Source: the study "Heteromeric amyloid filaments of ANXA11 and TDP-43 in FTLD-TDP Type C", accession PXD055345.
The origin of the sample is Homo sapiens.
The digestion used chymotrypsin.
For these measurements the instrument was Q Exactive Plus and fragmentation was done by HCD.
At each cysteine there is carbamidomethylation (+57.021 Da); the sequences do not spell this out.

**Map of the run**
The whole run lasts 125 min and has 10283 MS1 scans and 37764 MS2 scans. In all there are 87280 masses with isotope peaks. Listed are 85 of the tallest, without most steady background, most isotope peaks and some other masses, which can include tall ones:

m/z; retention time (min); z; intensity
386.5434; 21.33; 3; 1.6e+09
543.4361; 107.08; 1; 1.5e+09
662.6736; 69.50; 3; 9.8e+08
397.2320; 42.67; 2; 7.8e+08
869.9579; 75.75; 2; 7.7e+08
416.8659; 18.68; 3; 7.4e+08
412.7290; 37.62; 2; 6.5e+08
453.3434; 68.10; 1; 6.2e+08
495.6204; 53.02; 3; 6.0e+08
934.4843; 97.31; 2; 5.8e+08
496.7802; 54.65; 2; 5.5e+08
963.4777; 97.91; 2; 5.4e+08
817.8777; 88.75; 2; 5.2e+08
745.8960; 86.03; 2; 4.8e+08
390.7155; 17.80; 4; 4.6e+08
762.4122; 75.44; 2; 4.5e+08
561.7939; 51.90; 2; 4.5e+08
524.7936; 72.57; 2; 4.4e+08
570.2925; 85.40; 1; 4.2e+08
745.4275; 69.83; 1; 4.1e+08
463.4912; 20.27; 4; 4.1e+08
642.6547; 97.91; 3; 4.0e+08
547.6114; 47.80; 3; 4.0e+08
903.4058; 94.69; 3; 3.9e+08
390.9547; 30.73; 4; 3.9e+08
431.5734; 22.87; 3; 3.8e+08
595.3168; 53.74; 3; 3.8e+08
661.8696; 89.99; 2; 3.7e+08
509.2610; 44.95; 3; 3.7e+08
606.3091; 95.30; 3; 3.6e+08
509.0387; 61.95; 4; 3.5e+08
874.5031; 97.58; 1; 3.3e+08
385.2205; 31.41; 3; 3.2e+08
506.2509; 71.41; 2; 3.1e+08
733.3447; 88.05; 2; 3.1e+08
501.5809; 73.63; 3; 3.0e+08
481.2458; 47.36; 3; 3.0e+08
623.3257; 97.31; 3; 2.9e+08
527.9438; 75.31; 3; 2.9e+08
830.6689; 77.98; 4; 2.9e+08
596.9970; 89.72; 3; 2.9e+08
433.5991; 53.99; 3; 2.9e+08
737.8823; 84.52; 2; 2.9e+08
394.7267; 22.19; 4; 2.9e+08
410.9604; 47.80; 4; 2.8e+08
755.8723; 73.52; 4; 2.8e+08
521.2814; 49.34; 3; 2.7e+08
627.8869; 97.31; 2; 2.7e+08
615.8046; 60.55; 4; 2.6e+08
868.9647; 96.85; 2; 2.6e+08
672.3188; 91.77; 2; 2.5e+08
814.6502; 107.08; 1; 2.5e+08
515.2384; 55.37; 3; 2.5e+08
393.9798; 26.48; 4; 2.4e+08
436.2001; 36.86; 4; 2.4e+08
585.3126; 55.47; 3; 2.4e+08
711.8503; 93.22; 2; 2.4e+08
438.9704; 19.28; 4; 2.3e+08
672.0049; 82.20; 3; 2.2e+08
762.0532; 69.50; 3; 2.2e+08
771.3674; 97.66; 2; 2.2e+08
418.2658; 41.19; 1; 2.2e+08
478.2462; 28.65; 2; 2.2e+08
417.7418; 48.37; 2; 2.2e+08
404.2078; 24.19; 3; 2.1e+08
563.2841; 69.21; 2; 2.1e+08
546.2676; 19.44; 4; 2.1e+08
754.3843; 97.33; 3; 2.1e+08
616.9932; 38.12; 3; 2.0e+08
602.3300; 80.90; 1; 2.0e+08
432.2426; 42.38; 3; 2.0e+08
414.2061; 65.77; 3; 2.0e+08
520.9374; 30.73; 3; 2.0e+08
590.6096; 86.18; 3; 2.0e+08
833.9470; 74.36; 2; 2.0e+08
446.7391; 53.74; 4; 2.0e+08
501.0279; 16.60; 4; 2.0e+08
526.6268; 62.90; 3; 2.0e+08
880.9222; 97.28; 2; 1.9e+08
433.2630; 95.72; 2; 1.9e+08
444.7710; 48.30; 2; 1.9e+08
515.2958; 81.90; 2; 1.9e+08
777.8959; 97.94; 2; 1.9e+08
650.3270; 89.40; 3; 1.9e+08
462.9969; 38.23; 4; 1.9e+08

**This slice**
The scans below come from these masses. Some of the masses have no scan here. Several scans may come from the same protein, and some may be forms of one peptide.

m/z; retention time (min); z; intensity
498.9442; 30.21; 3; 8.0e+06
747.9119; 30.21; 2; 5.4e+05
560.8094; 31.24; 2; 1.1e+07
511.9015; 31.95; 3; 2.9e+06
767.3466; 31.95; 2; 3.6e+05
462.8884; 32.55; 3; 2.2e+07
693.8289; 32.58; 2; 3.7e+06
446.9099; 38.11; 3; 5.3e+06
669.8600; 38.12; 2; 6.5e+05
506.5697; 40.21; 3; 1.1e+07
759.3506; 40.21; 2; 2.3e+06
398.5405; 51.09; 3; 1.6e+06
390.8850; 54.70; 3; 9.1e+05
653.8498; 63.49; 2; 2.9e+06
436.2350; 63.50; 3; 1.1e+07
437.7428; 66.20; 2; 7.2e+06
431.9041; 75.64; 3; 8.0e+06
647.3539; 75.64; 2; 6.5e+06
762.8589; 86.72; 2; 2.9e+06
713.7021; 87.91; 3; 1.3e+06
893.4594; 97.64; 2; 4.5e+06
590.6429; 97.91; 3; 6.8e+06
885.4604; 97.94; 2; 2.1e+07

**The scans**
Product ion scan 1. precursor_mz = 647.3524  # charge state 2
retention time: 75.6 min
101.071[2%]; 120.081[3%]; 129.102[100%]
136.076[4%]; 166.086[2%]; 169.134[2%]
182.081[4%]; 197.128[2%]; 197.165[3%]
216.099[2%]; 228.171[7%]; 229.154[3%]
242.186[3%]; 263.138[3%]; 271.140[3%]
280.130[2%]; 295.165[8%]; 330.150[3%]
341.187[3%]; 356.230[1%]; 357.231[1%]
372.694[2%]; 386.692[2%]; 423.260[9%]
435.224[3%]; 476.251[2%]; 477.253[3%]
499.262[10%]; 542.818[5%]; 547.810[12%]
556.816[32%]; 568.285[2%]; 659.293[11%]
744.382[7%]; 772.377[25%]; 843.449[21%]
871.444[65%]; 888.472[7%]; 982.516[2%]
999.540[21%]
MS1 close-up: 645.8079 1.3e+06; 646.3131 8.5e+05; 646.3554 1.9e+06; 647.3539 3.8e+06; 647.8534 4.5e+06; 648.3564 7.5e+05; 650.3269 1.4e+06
Plausible peptides:
#1 RGLGDCLVKIY (0.99)
Protein: ADP/ATP translocase 2 (SLC25A5, P05141)
Peak assignments:
y1+: 182.081
y2+: 295.165
y3+: 423.260
b5+: 499.262
b6+: 659.293
b6++: 330.150
b7+: 772.377
b7++: 386.692
b8+: 871.444
b9+: 999.540
b10++: 556.816
b9-NH3+: 982.516
b10-H2O++: 547.810
a7+: 744.382
a8+: 843.449
int(VK): 228.171
int(KI): 242.186
immonium Y: 136.076

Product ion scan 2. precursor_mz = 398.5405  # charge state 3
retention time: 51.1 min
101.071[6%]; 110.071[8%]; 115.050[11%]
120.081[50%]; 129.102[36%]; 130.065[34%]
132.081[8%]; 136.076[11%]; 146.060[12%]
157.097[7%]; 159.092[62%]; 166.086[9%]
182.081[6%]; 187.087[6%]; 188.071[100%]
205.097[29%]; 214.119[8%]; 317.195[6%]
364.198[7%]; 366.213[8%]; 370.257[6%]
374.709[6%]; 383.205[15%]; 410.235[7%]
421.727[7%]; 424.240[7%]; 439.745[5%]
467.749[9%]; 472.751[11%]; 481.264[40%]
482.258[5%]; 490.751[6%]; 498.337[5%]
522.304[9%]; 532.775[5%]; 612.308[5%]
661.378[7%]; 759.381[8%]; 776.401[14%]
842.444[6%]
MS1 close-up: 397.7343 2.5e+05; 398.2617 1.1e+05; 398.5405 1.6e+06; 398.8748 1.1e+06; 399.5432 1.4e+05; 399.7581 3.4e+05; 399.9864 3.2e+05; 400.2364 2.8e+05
Plausible peptides:
#1 GGVDKRTQFW (0.90)
Protein: ADP/ATP translocase 2 (SLC25A5, P05141)
Peak assignments:
y1+: 205.097
y7++: 490.751
b2+: 115.050
b3+: 214.119
b8+: 842.444
b8++: 421.727
y1-H2O+: 187.087
immonium Q: 101.071
immonium F: 120.081
immonium W: 159.092

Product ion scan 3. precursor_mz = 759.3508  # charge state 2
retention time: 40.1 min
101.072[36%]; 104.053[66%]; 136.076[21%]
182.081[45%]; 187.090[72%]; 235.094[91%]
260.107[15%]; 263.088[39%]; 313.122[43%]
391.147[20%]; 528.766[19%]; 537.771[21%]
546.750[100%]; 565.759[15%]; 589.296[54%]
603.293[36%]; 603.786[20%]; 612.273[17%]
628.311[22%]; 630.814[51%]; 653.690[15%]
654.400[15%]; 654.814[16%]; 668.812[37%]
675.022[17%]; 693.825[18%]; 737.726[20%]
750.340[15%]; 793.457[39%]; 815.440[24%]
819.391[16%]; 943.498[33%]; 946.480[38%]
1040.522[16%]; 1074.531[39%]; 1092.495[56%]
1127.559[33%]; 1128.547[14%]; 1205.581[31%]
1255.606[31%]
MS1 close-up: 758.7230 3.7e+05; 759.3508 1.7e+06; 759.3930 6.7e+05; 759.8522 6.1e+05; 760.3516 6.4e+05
Plausible peptides:
#1 MMQSGRKGTDIMY (0.99)
Protein: ADP/ATP translocase 2 (SLC25A5, P05141)
Peak assignments:
y1+: 182.081
y2+: 313.122
y9+: 1040.522
y10+: 1127.559
y11+: 1255.606
y11++: 628.311
y12++: 693.825
b2+: 263.088
b3+: 391.147
b7+: 819.391
b10+: 1092.495
b10++: 546.750
b11+: 1205.581
b11++: 603.293
b12++: 668.812
a2+: 235.094
precursor-H2O++: 750.340
int(MQ): 260.107
immonium Q: 101.072
immonium M: 104.053
immonium Y: 136.076

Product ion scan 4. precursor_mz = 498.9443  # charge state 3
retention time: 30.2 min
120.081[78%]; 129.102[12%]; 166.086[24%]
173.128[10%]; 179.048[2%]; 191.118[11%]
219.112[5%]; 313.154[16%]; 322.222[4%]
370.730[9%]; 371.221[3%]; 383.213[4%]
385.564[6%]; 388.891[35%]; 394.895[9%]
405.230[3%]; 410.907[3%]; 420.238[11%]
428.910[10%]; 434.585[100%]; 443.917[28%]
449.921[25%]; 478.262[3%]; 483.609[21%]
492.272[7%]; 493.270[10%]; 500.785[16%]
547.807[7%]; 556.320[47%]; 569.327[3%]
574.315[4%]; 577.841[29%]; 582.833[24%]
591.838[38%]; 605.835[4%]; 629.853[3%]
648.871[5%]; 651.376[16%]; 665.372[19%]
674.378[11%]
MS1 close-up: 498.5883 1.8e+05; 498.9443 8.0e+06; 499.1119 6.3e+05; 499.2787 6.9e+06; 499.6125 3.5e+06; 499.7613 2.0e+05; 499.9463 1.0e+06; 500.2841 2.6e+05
Plausible peptides:
#1 RKIARDEGGKAFF (0.90)
Protein: ADP/ATP translocase 2 (SLC25A5, P05141)
Peak assignments:
y1+: 166.086
y2+: 313.154
b6++: 370.730
b9++: 492.272
b10++: 556.320
b11++: 591.838
b12++: 665.372
b10-NH3++: 547.807
b11-H2O++: 582.833
precursor-NH3+++: 493.270
int(AF-CO): 191.118
int(AF): 219.112
immonium F: 120.081

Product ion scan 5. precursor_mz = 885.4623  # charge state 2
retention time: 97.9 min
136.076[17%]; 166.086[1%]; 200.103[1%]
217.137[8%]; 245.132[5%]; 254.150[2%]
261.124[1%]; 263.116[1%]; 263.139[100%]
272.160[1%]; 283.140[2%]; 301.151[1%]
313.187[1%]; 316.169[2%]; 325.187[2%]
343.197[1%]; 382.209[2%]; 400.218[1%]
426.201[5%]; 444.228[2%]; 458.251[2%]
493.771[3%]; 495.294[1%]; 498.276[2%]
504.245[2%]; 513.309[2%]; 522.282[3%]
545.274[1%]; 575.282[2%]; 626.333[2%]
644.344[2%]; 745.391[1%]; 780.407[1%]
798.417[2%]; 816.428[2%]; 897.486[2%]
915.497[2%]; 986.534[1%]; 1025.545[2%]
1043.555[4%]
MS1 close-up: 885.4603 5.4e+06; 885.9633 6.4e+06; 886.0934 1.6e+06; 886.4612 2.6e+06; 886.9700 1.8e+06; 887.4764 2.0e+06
Plausible peptides:
#1 MIAQTVTAVAGLTSYPF (0.99)
Protein: ADP/ATP translocase 2 (SLC25A5, P05141)
Peak assignments:
y1+: 166.086
y2+: 263.139
y3+: 426.201
b2+: 245.132
b3+: 316.169
b4+: 444.228
b5+: 545.274
b6+: 644.344
b7+: 745.391
b8+: 816.428
b9+: 915.497
b10+: 986.534
b11+: 1043.555
b6-H2O+: 626.333
b8-H2O+: 798.417
b9-H2O+: 897.486
a2+: 217.137
int(AQ): 200.103
int(VTA-H2O): 254.150
int(YP): 261.124
int(VTA): 272.160
int(AQT-H2O): 283.140
int(AQT): 301.151
int(IAQ): 313.187
int(TAVA): 343.197
int(AQTV): 400.218
immonium Y: 136.076

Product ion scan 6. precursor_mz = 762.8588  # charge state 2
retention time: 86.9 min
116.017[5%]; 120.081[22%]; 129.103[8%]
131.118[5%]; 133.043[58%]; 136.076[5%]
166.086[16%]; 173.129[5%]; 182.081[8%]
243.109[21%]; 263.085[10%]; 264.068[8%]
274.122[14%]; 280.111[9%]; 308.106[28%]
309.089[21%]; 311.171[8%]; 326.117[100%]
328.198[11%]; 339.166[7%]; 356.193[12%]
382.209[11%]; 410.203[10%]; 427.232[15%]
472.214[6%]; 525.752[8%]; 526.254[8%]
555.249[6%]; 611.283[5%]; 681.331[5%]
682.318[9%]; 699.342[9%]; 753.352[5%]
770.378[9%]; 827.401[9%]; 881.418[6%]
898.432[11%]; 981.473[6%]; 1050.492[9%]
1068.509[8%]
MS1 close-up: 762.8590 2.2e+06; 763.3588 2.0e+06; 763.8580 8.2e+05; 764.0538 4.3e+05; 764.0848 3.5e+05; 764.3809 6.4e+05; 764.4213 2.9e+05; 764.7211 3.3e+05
Plausible peptides:
#1 AGNLASGGAAGATSLCF (0.99)
Protein: ADP/ATP translocase 2 (SLC25A5, P05141) (or a close relative)
Peak assignments:
y1+: 166.086
y2+: 326.117
b3+: 243.109
b4+: 356.193
b5+: 427.232
b9+: 699.342
b10+: 770.378
b11+: 827.401
b12+: 898.432
y2-H2O+: 308.106
b4-NH3+: 339.166
b5-NH3+: 410.203
b8-NH3+: 611.283
b9-H2O+: 681.331
b9-NH3+: 682.318
b10-NH3+: 753.352
b12-NH3+: 881.418
b13-H2O+: 981.473
b14-H2O+: 1068.509
a4+: 328.198
int(LC): 274.122
immonium F: 120.081
immonium C(cam): 133.043

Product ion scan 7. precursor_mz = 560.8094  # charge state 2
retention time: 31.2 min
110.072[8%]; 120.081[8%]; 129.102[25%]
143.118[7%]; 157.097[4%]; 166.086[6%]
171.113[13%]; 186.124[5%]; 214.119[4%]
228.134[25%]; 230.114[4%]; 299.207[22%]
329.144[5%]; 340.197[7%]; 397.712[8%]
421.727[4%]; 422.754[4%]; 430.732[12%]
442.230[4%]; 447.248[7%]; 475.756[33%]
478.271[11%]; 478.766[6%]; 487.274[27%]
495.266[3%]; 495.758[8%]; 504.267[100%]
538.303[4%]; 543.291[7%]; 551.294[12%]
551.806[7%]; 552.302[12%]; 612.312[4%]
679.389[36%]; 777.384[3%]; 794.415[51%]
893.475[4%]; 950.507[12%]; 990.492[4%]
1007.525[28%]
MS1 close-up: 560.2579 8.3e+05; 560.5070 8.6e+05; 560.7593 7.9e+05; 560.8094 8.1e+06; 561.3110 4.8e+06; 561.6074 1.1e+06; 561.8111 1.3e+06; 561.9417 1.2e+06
Plausible peptides:
#1 LGGVDKRTQF (0.99)
Protein: ADP/ATP translocase 2 (SLC25A5, P05141)
Peak assignments:
y1+: 166.086
y4+: 551.294
y5+: 679.389
y5++: 340.197
y6+: 794.415
y6++: 397.712
y7+: 893.475
y7++: 447.248
y8+: 950.507
y8++: 475.756
y9+: 1007.525
y9++: 504.267
b2+: 171.113
b3+: 228.134
b5+: 442.230
b9++: 478.271
y6-NH3+: 777.384
y9-NH3+: 990.492
y9-H2O++: 495.266
y9-NH3++: 495.758
a2+: 143.118
precursor-H2O++: 551.806
int(GV-CO): 129.102
int(GV): 157.097
int(GGV): 214.119
int(TQ): 230.114
int(GGVD): 329.144
immonium F: 120.081

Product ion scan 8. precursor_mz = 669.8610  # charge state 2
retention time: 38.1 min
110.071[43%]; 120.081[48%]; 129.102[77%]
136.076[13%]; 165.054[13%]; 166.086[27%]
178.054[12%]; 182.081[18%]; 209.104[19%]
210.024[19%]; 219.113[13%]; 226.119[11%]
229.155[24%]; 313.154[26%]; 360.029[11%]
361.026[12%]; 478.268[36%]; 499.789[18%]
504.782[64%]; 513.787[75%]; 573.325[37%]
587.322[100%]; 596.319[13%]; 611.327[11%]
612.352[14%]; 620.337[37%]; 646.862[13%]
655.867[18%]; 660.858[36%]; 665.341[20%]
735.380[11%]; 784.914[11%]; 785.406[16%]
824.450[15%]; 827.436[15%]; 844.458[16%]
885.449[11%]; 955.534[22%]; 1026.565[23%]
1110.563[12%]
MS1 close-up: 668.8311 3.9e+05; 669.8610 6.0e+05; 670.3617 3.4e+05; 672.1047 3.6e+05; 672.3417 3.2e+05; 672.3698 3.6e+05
Relative to scan 4, this peptide measures about 156.10 Da lighter. Shared peaks include that scan's y1+ and y2+. Shifted by that mass, divided by the ion's charge: scan 4's b10++ to 478.268 (b9++ here), b11++ to 513.787 (b10++ here), b12++ to 587.322 (b11++ here).
Plausible peptides:
#1 KIARDEGGKAFF (0.90)
Protein: ADP/ATP translocase 2 (SLC25A5, P05141)
Peak assignments:
y1+: 166.086
y2+: 313.154
b8+: 827.436
b9+: 955.534
b9++: 478.268
b10+: 1026.565
b10++: 513.787
b11++: 587.322
b10-H2O++: 504.782
precursor-H2O++: 660.858
int(AF): 219.113
immonium F: 120.081

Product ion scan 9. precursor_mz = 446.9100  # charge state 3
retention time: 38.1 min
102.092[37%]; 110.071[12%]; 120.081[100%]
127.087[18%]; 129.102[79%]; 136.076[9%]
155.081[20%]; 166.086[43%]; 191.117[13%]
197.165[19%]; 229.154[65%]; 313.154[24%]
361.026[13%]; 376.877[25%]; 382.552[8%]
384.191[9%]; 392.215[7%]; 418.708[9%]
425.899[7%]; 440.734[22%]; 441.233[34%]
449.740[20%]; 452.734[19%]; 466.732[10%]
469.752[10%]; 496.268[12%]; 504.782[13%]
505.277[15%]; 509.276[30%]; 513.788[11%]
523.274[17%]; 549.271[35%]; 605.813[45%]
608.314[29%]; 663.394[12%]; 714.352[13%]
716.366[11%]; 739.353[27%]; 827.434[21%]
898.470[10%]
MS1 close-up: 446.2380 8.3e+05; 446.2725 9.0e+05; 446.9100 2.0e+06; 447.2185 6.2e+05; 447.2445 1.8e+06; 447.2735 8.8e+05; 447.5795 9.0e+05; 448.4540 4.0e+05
The same neutral mass as scan 8, in a different charge state and at about the same time. Recurring here: scan 8's b8+, b10++, y1+ and y2+.
Plausible peptides:
#1 KIARDEGGKAFF (0.99)
Protein: ADP/ATP translocase 2 (SLC25A5, P05141)
Peak assignments:
y1+: 166.086
y2+: 313.154
y3+: 384.191
y10++: 549.271
y11++: 605.813
b8+: 827.434
b10++: 513.788
b9-NH3++: 469.752
b10-H2O++: 504.782
b10-NH3++: 505.277
precursor-NH3+++: 441.233
immonium F: 120.081

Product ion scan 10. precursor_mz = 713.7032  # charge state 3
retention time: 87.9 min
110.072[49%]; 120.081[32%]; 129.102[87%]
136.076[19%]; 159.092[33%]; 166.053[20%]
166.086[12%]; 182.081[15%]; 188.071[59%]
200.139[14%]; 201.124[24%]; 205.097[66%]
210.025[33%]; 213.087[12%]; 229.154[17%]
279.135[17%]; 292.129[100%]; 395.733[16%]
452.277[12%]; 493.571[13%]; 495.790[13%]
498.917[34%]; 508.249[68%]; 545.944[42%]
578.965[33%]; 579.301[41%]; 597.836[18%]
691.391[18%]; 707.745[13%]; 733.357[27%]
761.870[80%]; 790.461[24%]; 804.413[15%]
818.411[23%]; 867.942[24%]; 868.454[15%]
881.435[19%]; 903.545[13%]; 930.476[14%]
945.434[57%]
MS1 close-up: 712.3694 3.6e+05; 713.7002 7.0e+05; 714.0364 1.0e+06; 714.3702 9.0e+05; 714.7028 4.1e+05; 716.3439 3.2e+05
Plausible peptides:
#1 DTAKGM(+15.99)LPDPKNTHIVISW (0.90)
Protein: ADP/ATP translocase 2 (SLC25A5, P05141)
Peak assignments:
y1+: 205.097
y2+: 292.129
y10++: 597.836
b7+: 733.357
b9+: 945.434
b14++: 761.870
b15++: 818.411
b16++: 867.942
b9-CH4SO+: 881.435
int(PKNTHI): 691.391
immonium H: 110.072
immonium W: 159.092

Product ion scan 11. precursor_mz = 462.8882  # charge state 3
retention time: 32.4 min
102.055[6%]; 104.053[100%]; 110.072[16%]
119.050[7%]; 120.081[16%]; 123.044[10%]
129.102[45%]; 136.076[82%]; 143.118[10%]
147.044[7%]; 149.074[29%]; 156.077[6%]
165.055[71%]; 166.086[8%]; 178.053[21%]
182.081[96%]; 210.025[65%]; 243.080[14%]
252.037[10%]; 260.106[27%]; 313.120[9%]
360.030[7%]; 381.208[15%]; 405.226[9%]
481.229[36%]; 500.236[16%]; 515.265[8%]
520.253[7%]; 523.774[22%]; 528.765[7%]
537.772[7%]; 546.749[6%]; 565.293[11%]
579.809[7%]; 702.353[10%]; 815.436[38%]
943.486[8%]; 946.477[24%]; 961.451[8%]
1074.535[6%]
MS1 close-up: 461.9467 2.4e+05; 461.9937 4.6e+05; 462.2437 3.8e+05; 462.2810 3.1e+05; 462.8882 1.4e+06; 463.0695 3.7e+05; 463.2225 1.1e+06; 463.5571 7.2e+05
Relative to scan 3, the neutral mass is about 131.04 Da lighter. Recurring here: scan 3's y1+ and y2+. Shifted by that mass, divided by the ion's charge: that scan's b3+ to 260.106 (b2+ here), b10+ to 961.451 (b9+ here), b10++ to 481.229 (b9++ here), b11+ to 1074.535 (b10+ here), b11++ to 537.772 (b10++ here).
Plausible peptides:
#1 MQSGRKGTDIMY (0.90)
Protein: ADP/ATP translocase 2 (SLC25A5, P05141)
Peak assignments:
y1+: 182.081
y2+: 313.120
b2+: 260.106
b9+: 961.451
b9++: 481.229
b10+: 1074.535
b10++: 537.772
b2-NH3+: 243.080
b10-H2O++: 528.765
immonium M: 104.053
immonium Y: 136.076

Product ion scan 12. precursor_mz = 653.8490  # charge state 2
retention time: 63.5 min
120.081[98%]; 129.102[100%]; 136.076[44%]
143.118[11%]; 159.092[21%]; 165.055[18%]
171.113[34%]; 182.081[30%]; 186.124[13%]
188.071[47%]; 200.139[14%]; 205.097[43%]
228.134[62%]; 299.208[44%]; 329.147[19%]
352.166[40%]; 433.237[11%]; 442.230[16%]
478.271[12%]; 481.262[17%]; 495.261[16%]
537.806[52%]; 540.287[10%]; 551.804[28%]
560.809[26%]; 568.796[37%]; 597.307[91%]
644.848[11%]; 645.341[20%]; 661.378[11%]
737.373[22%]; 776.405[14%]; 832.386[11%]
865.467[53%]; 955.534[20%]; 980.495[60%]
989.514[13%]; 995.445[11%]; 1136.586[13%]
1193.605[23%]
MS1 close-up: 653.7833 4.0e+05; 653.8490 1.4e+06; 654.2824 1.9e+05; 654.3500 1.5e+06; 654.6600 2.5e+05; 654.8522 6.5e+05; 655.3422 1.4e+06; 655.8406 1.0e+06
Relative to scan 2, the neutral mass is about 113.08 Da heavier. Shared peaks include scan 2's y1+. Shifted by that mass, divided by the ion's charge: scan 2's b2+ to 228.134 (b3+ here), b8+ to 955.534 (b9+ here), b8++ to 478.271 (b9++ here).
Plausible peptides:
#1 LGGVDKRTQFW (0.99)
Protein: ADP/ATP translocase 2 (SLC25A5, P05141)
Peak assignments:
y1+: 205.097
y2+: 352.166
y5+: 737.373
y6+: 865.467
y6++: 433.237
y7+: 980.495
y8++: 540.287
y9+: 1136.586
y9++: 568.796
y10+: 1193.605
y10++: 597.307
b2+: 171.113
b3+: 228.134
b5+: 442.230
b9+: 955.534
b9++: 478.271
b10++: 551.804
a2+: 143.118
a3+: 200.139
precursor-H2O++: 644.848
precursor-NH3++: 645.341
int(GGVD): 329.147
immonium F: 120.081
immonium W: 159.092

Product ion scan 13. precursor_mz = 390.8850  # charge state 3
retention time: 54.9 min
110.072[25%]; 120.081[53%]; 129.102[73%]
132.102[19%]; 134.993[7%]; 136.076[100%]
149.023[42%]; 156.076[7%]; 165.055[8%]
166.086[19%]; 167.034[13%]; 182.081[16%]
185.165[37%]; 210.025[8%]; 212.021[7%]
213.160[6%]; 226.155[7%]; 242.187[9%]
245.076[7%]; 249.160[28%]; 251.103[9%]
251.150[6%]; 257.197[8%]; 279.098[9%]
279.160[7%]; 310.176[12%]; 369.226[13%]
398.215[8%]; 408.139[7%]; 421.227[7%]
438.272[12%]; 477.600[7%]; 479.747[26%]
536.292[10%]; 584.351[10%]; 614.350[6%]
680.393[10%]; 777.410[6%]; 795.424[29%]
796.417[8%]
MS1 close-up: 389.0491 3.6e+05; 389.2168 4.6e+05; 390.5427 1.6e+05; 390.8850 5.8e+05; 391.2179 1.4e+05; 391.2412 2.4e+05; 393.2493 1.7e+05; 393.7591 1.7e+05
Plausible peptides:
#1 VLYDEIKKY (0.99)
Protein: ADP/ATP translocase 2 (SLC25A5, P05141) (or a close relative)
Peak assignments:
y1+: 182.081
y2+: 310.176
y3+: 438.272
y5+: 680.393
y6+: 795.424
y6++: 398.215
y7++: 479.747
y8++: 536.292
b2+: 213.160
y6-H2O+: 777.410
a2+: 185.165
int(YDE): 408.139
immonium Y: 136.076

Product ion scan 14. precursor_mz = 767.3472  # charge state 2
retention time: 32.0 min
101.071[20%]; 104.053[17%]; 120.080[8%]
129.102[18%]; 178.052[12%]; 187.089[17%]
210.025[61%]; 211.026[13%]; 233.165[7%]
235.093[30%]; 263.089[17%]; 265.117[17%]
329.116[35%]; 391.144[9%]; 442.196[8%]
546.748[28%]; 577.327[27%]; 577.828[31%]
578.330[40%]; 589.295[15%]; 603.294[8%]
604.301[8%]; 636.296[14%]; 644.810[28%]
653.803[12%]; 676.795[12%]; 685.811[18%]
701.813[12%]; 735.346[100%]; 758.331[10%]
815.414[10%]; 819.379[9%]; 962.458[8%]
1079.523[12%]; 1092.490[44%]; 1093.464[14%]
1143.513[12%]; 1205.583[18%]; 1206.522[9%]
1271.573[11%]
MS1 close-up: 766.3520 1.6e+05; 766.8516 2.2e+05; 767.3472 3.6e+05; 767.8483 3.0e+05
Relative to scan 3, this peptide measures about 15.99 Da heavier. Shared peaks include scan 3's b2+, b3+, b10+, b10++, b11+ and b11++. Shifted by that mass, divided by the ion's charge: that scan's y2+ to 329.116, y11++ to 636.296, y12++ to 701.813.
Plausible peptides:
#1 MMQSGRKGTDIM(+15.99)Y (0.90)
Protein: ADP/ATP translocase 2 (SLC25A5, P05141)
Peak assignments:
y2+: 329.116
y3+: 442.196
y11++: 636.296
y12++: 701.813
b2+: 263.089
b3+: 391.144
b10+: 1092.490
b10++: 546.748
b11+: 1205.583
b11++: 603.294
y2-CH4SO+: 265.117
y11-CH4SO++: 604.301
a2+: 235.093
precursor-CH4SO++: 735.346
precursor-H2O++: 758.331
immonium Q: 101.071
immonium M: 104.053

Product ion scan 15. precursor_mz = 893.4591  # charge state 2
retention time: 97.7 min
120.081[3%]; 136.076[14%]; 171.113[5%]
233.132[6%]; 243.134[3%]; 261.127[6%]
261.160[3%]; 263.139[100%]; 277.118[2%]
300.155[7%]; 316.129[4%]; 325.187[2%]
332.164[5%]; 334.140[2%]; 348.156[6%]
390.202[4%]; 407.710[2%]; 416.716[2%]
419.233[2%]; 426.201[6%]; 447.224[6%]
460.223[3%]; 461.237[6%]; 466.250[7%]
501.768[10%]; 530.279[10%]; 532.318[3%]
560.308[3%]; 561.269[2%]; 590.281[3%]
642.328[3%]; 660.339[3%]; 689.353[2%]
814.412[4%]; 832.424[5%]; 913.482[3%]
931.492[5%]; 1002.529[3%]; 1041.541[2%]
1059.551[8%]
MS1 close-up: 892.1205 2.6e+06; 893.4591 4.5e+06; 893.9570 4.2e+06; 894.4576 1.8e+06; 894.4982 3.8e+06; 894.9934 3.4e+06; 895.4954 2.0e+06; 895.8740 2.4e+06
Compared with scan 5, this peptide measures about 15.99 Da heavier. Shared peaks include that scan's y2+ and y3+. Moved by the same mass: that scan's b2+ to 261.127, b3+ to 332.164, b4+ to 460.223, b5+ to 561.269, b6+ to 660.339.
Plausible peptides:
#1 M(+15.99)IAQTVTAVAGLTSYPF (0.99)
Protein: ADP/ATP translocase 2 (SLC25A5, P05141)
Peak assignments:
y2+: 263.139
y3+: 426.201
b2+: 261.127
b3+: 332.164
b4+: 460.223
b5+: 561.269
b6+: 660.339
b8+: 832.424
b9+: 931.492
b10+: 1002.529
b11+: 1059.551
b6-H2O+: 642.328
b8-H2O+: 814.412
b9-H2O+: 913.482
b11-H2O+: 1041.541
a2+: 233.132
int(AV): 171.113
int(SYP): 348.156
immonium F: 120.081
immonium Y: 136.076

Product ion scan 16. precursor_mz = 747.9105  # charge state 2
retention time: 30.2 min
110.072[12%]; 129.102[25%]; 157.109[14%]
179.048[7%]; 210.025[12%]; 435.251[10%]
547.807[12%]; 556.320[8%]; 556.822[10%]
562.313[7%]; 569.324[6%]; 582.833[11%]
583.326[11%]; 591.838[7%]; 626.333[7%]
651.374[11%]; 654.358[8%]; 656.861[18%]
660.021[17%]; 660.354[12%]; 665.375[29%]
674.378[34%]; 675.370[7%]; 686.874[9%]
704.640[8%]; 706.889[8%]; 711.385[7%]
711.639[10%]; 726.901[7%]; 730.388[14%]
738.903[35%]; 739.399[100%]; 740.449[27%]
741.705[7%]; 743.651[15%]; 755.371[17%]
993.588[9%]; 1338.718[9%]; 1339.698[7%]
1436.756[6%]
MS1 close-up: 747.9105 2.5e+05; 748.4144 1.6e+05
Same neutral mass as scan 4, at another charge and at about the same time. The peaks in common include scan 4's b10++, b11++ and b12++.
Plausible peptides:
#1 RKIARDEGGKAFF (0.99)
Protein: ADP/ATP translocase 2 (SLC25A5, P05141)
Peak assignments:
y6+: 626.333
y7+: 755.371
y12+: 1338.718
b6+: 740.449
b7++: 435.251
b10++: 556.320
b11++: 591.838
b12++: 665.375
b10-NH3++: 547.807
b11-H2O++: 582.833
b11-NH3++: 583.326
b12-NH3++: 656.861
precursor-H2O++: 738.903
precursor-NH3++: 739.399
b10++ isotope: 556.822

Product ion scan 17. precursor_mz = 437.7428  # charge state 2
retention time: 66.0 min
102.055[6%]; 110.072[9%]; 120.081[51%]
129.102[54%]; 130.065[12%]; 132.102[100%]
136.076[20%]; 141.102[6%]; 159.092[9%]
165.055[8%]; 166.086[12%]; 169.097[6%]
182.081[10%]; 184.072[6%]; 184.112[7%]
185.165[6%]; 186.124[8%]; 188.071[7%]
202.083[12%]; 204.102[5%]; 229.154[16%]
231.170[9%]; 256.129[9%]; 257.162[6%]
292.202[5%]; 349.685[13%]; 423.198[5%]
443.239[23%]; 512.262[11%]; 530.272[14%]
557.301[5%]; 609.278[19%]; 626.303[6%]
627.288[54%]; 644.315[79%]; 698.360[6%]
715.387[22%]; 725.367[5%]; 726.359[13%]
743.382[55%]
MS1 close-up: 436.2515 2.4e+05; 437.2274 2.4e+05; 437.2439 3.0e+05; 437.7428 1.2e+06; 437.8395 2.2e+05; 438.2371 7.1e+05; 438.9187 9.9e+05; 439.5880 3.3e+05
Plausible peptides:
#1 KGAWSNVL (0.99)
Protein: ADP/ATP translocase 2 (SLC25A5, P05141) (or a close relative)
Peak assignments:
y1+: 132.102
y2+: 231.170
b2+: 186.124
b3+: 257.162
b4+: 443.239
b5+: 530.272
b6+: 644.315
b7+: 743.382
b2-NH3+: 169.097
b5-H2O+: 512.262
b6-H2O+: 626.303
b6-NH3+: 627.288
b7-H2O+: 725.367
b7-NH3+: 726.359
a7+: 715.387
int(SN-H2O): 184.072
int(SN): 202.083
immonium W: 159.092

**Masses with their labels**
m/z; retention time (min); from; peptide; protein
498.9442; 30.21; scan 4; RKIARDEGGKAFF; SLC25A5
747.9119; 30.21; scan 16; RKIARDEGGKAFF; SLC25A5
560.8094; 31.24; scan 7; LGGVDKRTQF; SLC25A5
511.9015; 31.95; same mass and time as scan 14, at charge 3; MMQSGRKGTDIM(+15.99)Y; SLC25A5
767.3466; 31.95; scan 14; MMQSGRKGTDIM(+15.99)Y; SLC25A5
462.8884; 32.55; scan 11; MQSGRKGTDIMY; SLC25A5
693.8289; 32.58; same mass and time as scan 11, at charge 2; MQSGRKGTDIMY; SLC25A5
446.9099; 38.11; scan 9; KIARDEGGKAFF; SLC25A5
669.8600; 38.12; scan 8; KIARDEGGKAFF; SLC25A5
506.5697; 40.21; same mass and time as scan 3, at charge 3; MMQSGRKGTDIMY; SLC25A5
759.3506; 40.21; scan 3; MMQSGRKGTDIMY; SLC25A5
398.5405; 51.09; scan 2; GGVDKRTQFW; SLC25A5
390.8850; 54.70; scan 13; VLYDEIKKY; SLC25A5 (or a close relative)
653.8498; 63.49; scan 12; LGGVDKRTQFW; SLC25A5
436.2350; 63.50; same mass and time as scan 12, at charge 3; LGGVDKRTQFW; SLC25A5
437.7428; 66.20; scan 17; KGAWSNVL; SLC25A5 (or a close relative)
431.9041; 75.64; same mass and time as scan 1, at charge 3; RGLGDCLVKIY; SLC25A5
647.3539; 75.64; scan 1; RGLGDCLVKIY; SLC25A5
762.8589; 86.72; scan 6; AGNLASGGAAGATSLCF; SLC25A5 (or a close relative)
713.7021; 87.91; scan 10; DTAKGM(+15.99)LPDPKNTHIVISW; SLC25A5
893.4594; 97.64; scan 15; M(+15.99)IAQTVTAVAGLTSYPF; SLC25A5
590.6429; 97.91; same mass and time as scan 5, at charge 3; MIAQTVTAVAGLTSYPF; SLC25A5
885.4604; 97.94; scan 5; MIAQTVTAVAGLTSYPF; SLC25A5

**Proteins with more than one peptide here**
- Scans 1, 2, 3, 4, 5, 6, 7, 8, 9, 10, 11, 12, 13, 14, 15, 16 and 17: 13 peptides of ADP/ATP translocase 2 (SLC25A5, P05141). These scans cover residues 100-110, 114-130, 155-165, 196-231, 239-251, 259-279 and 289-297 of its 298 residues. 3 of the peptides could also come from a close relative.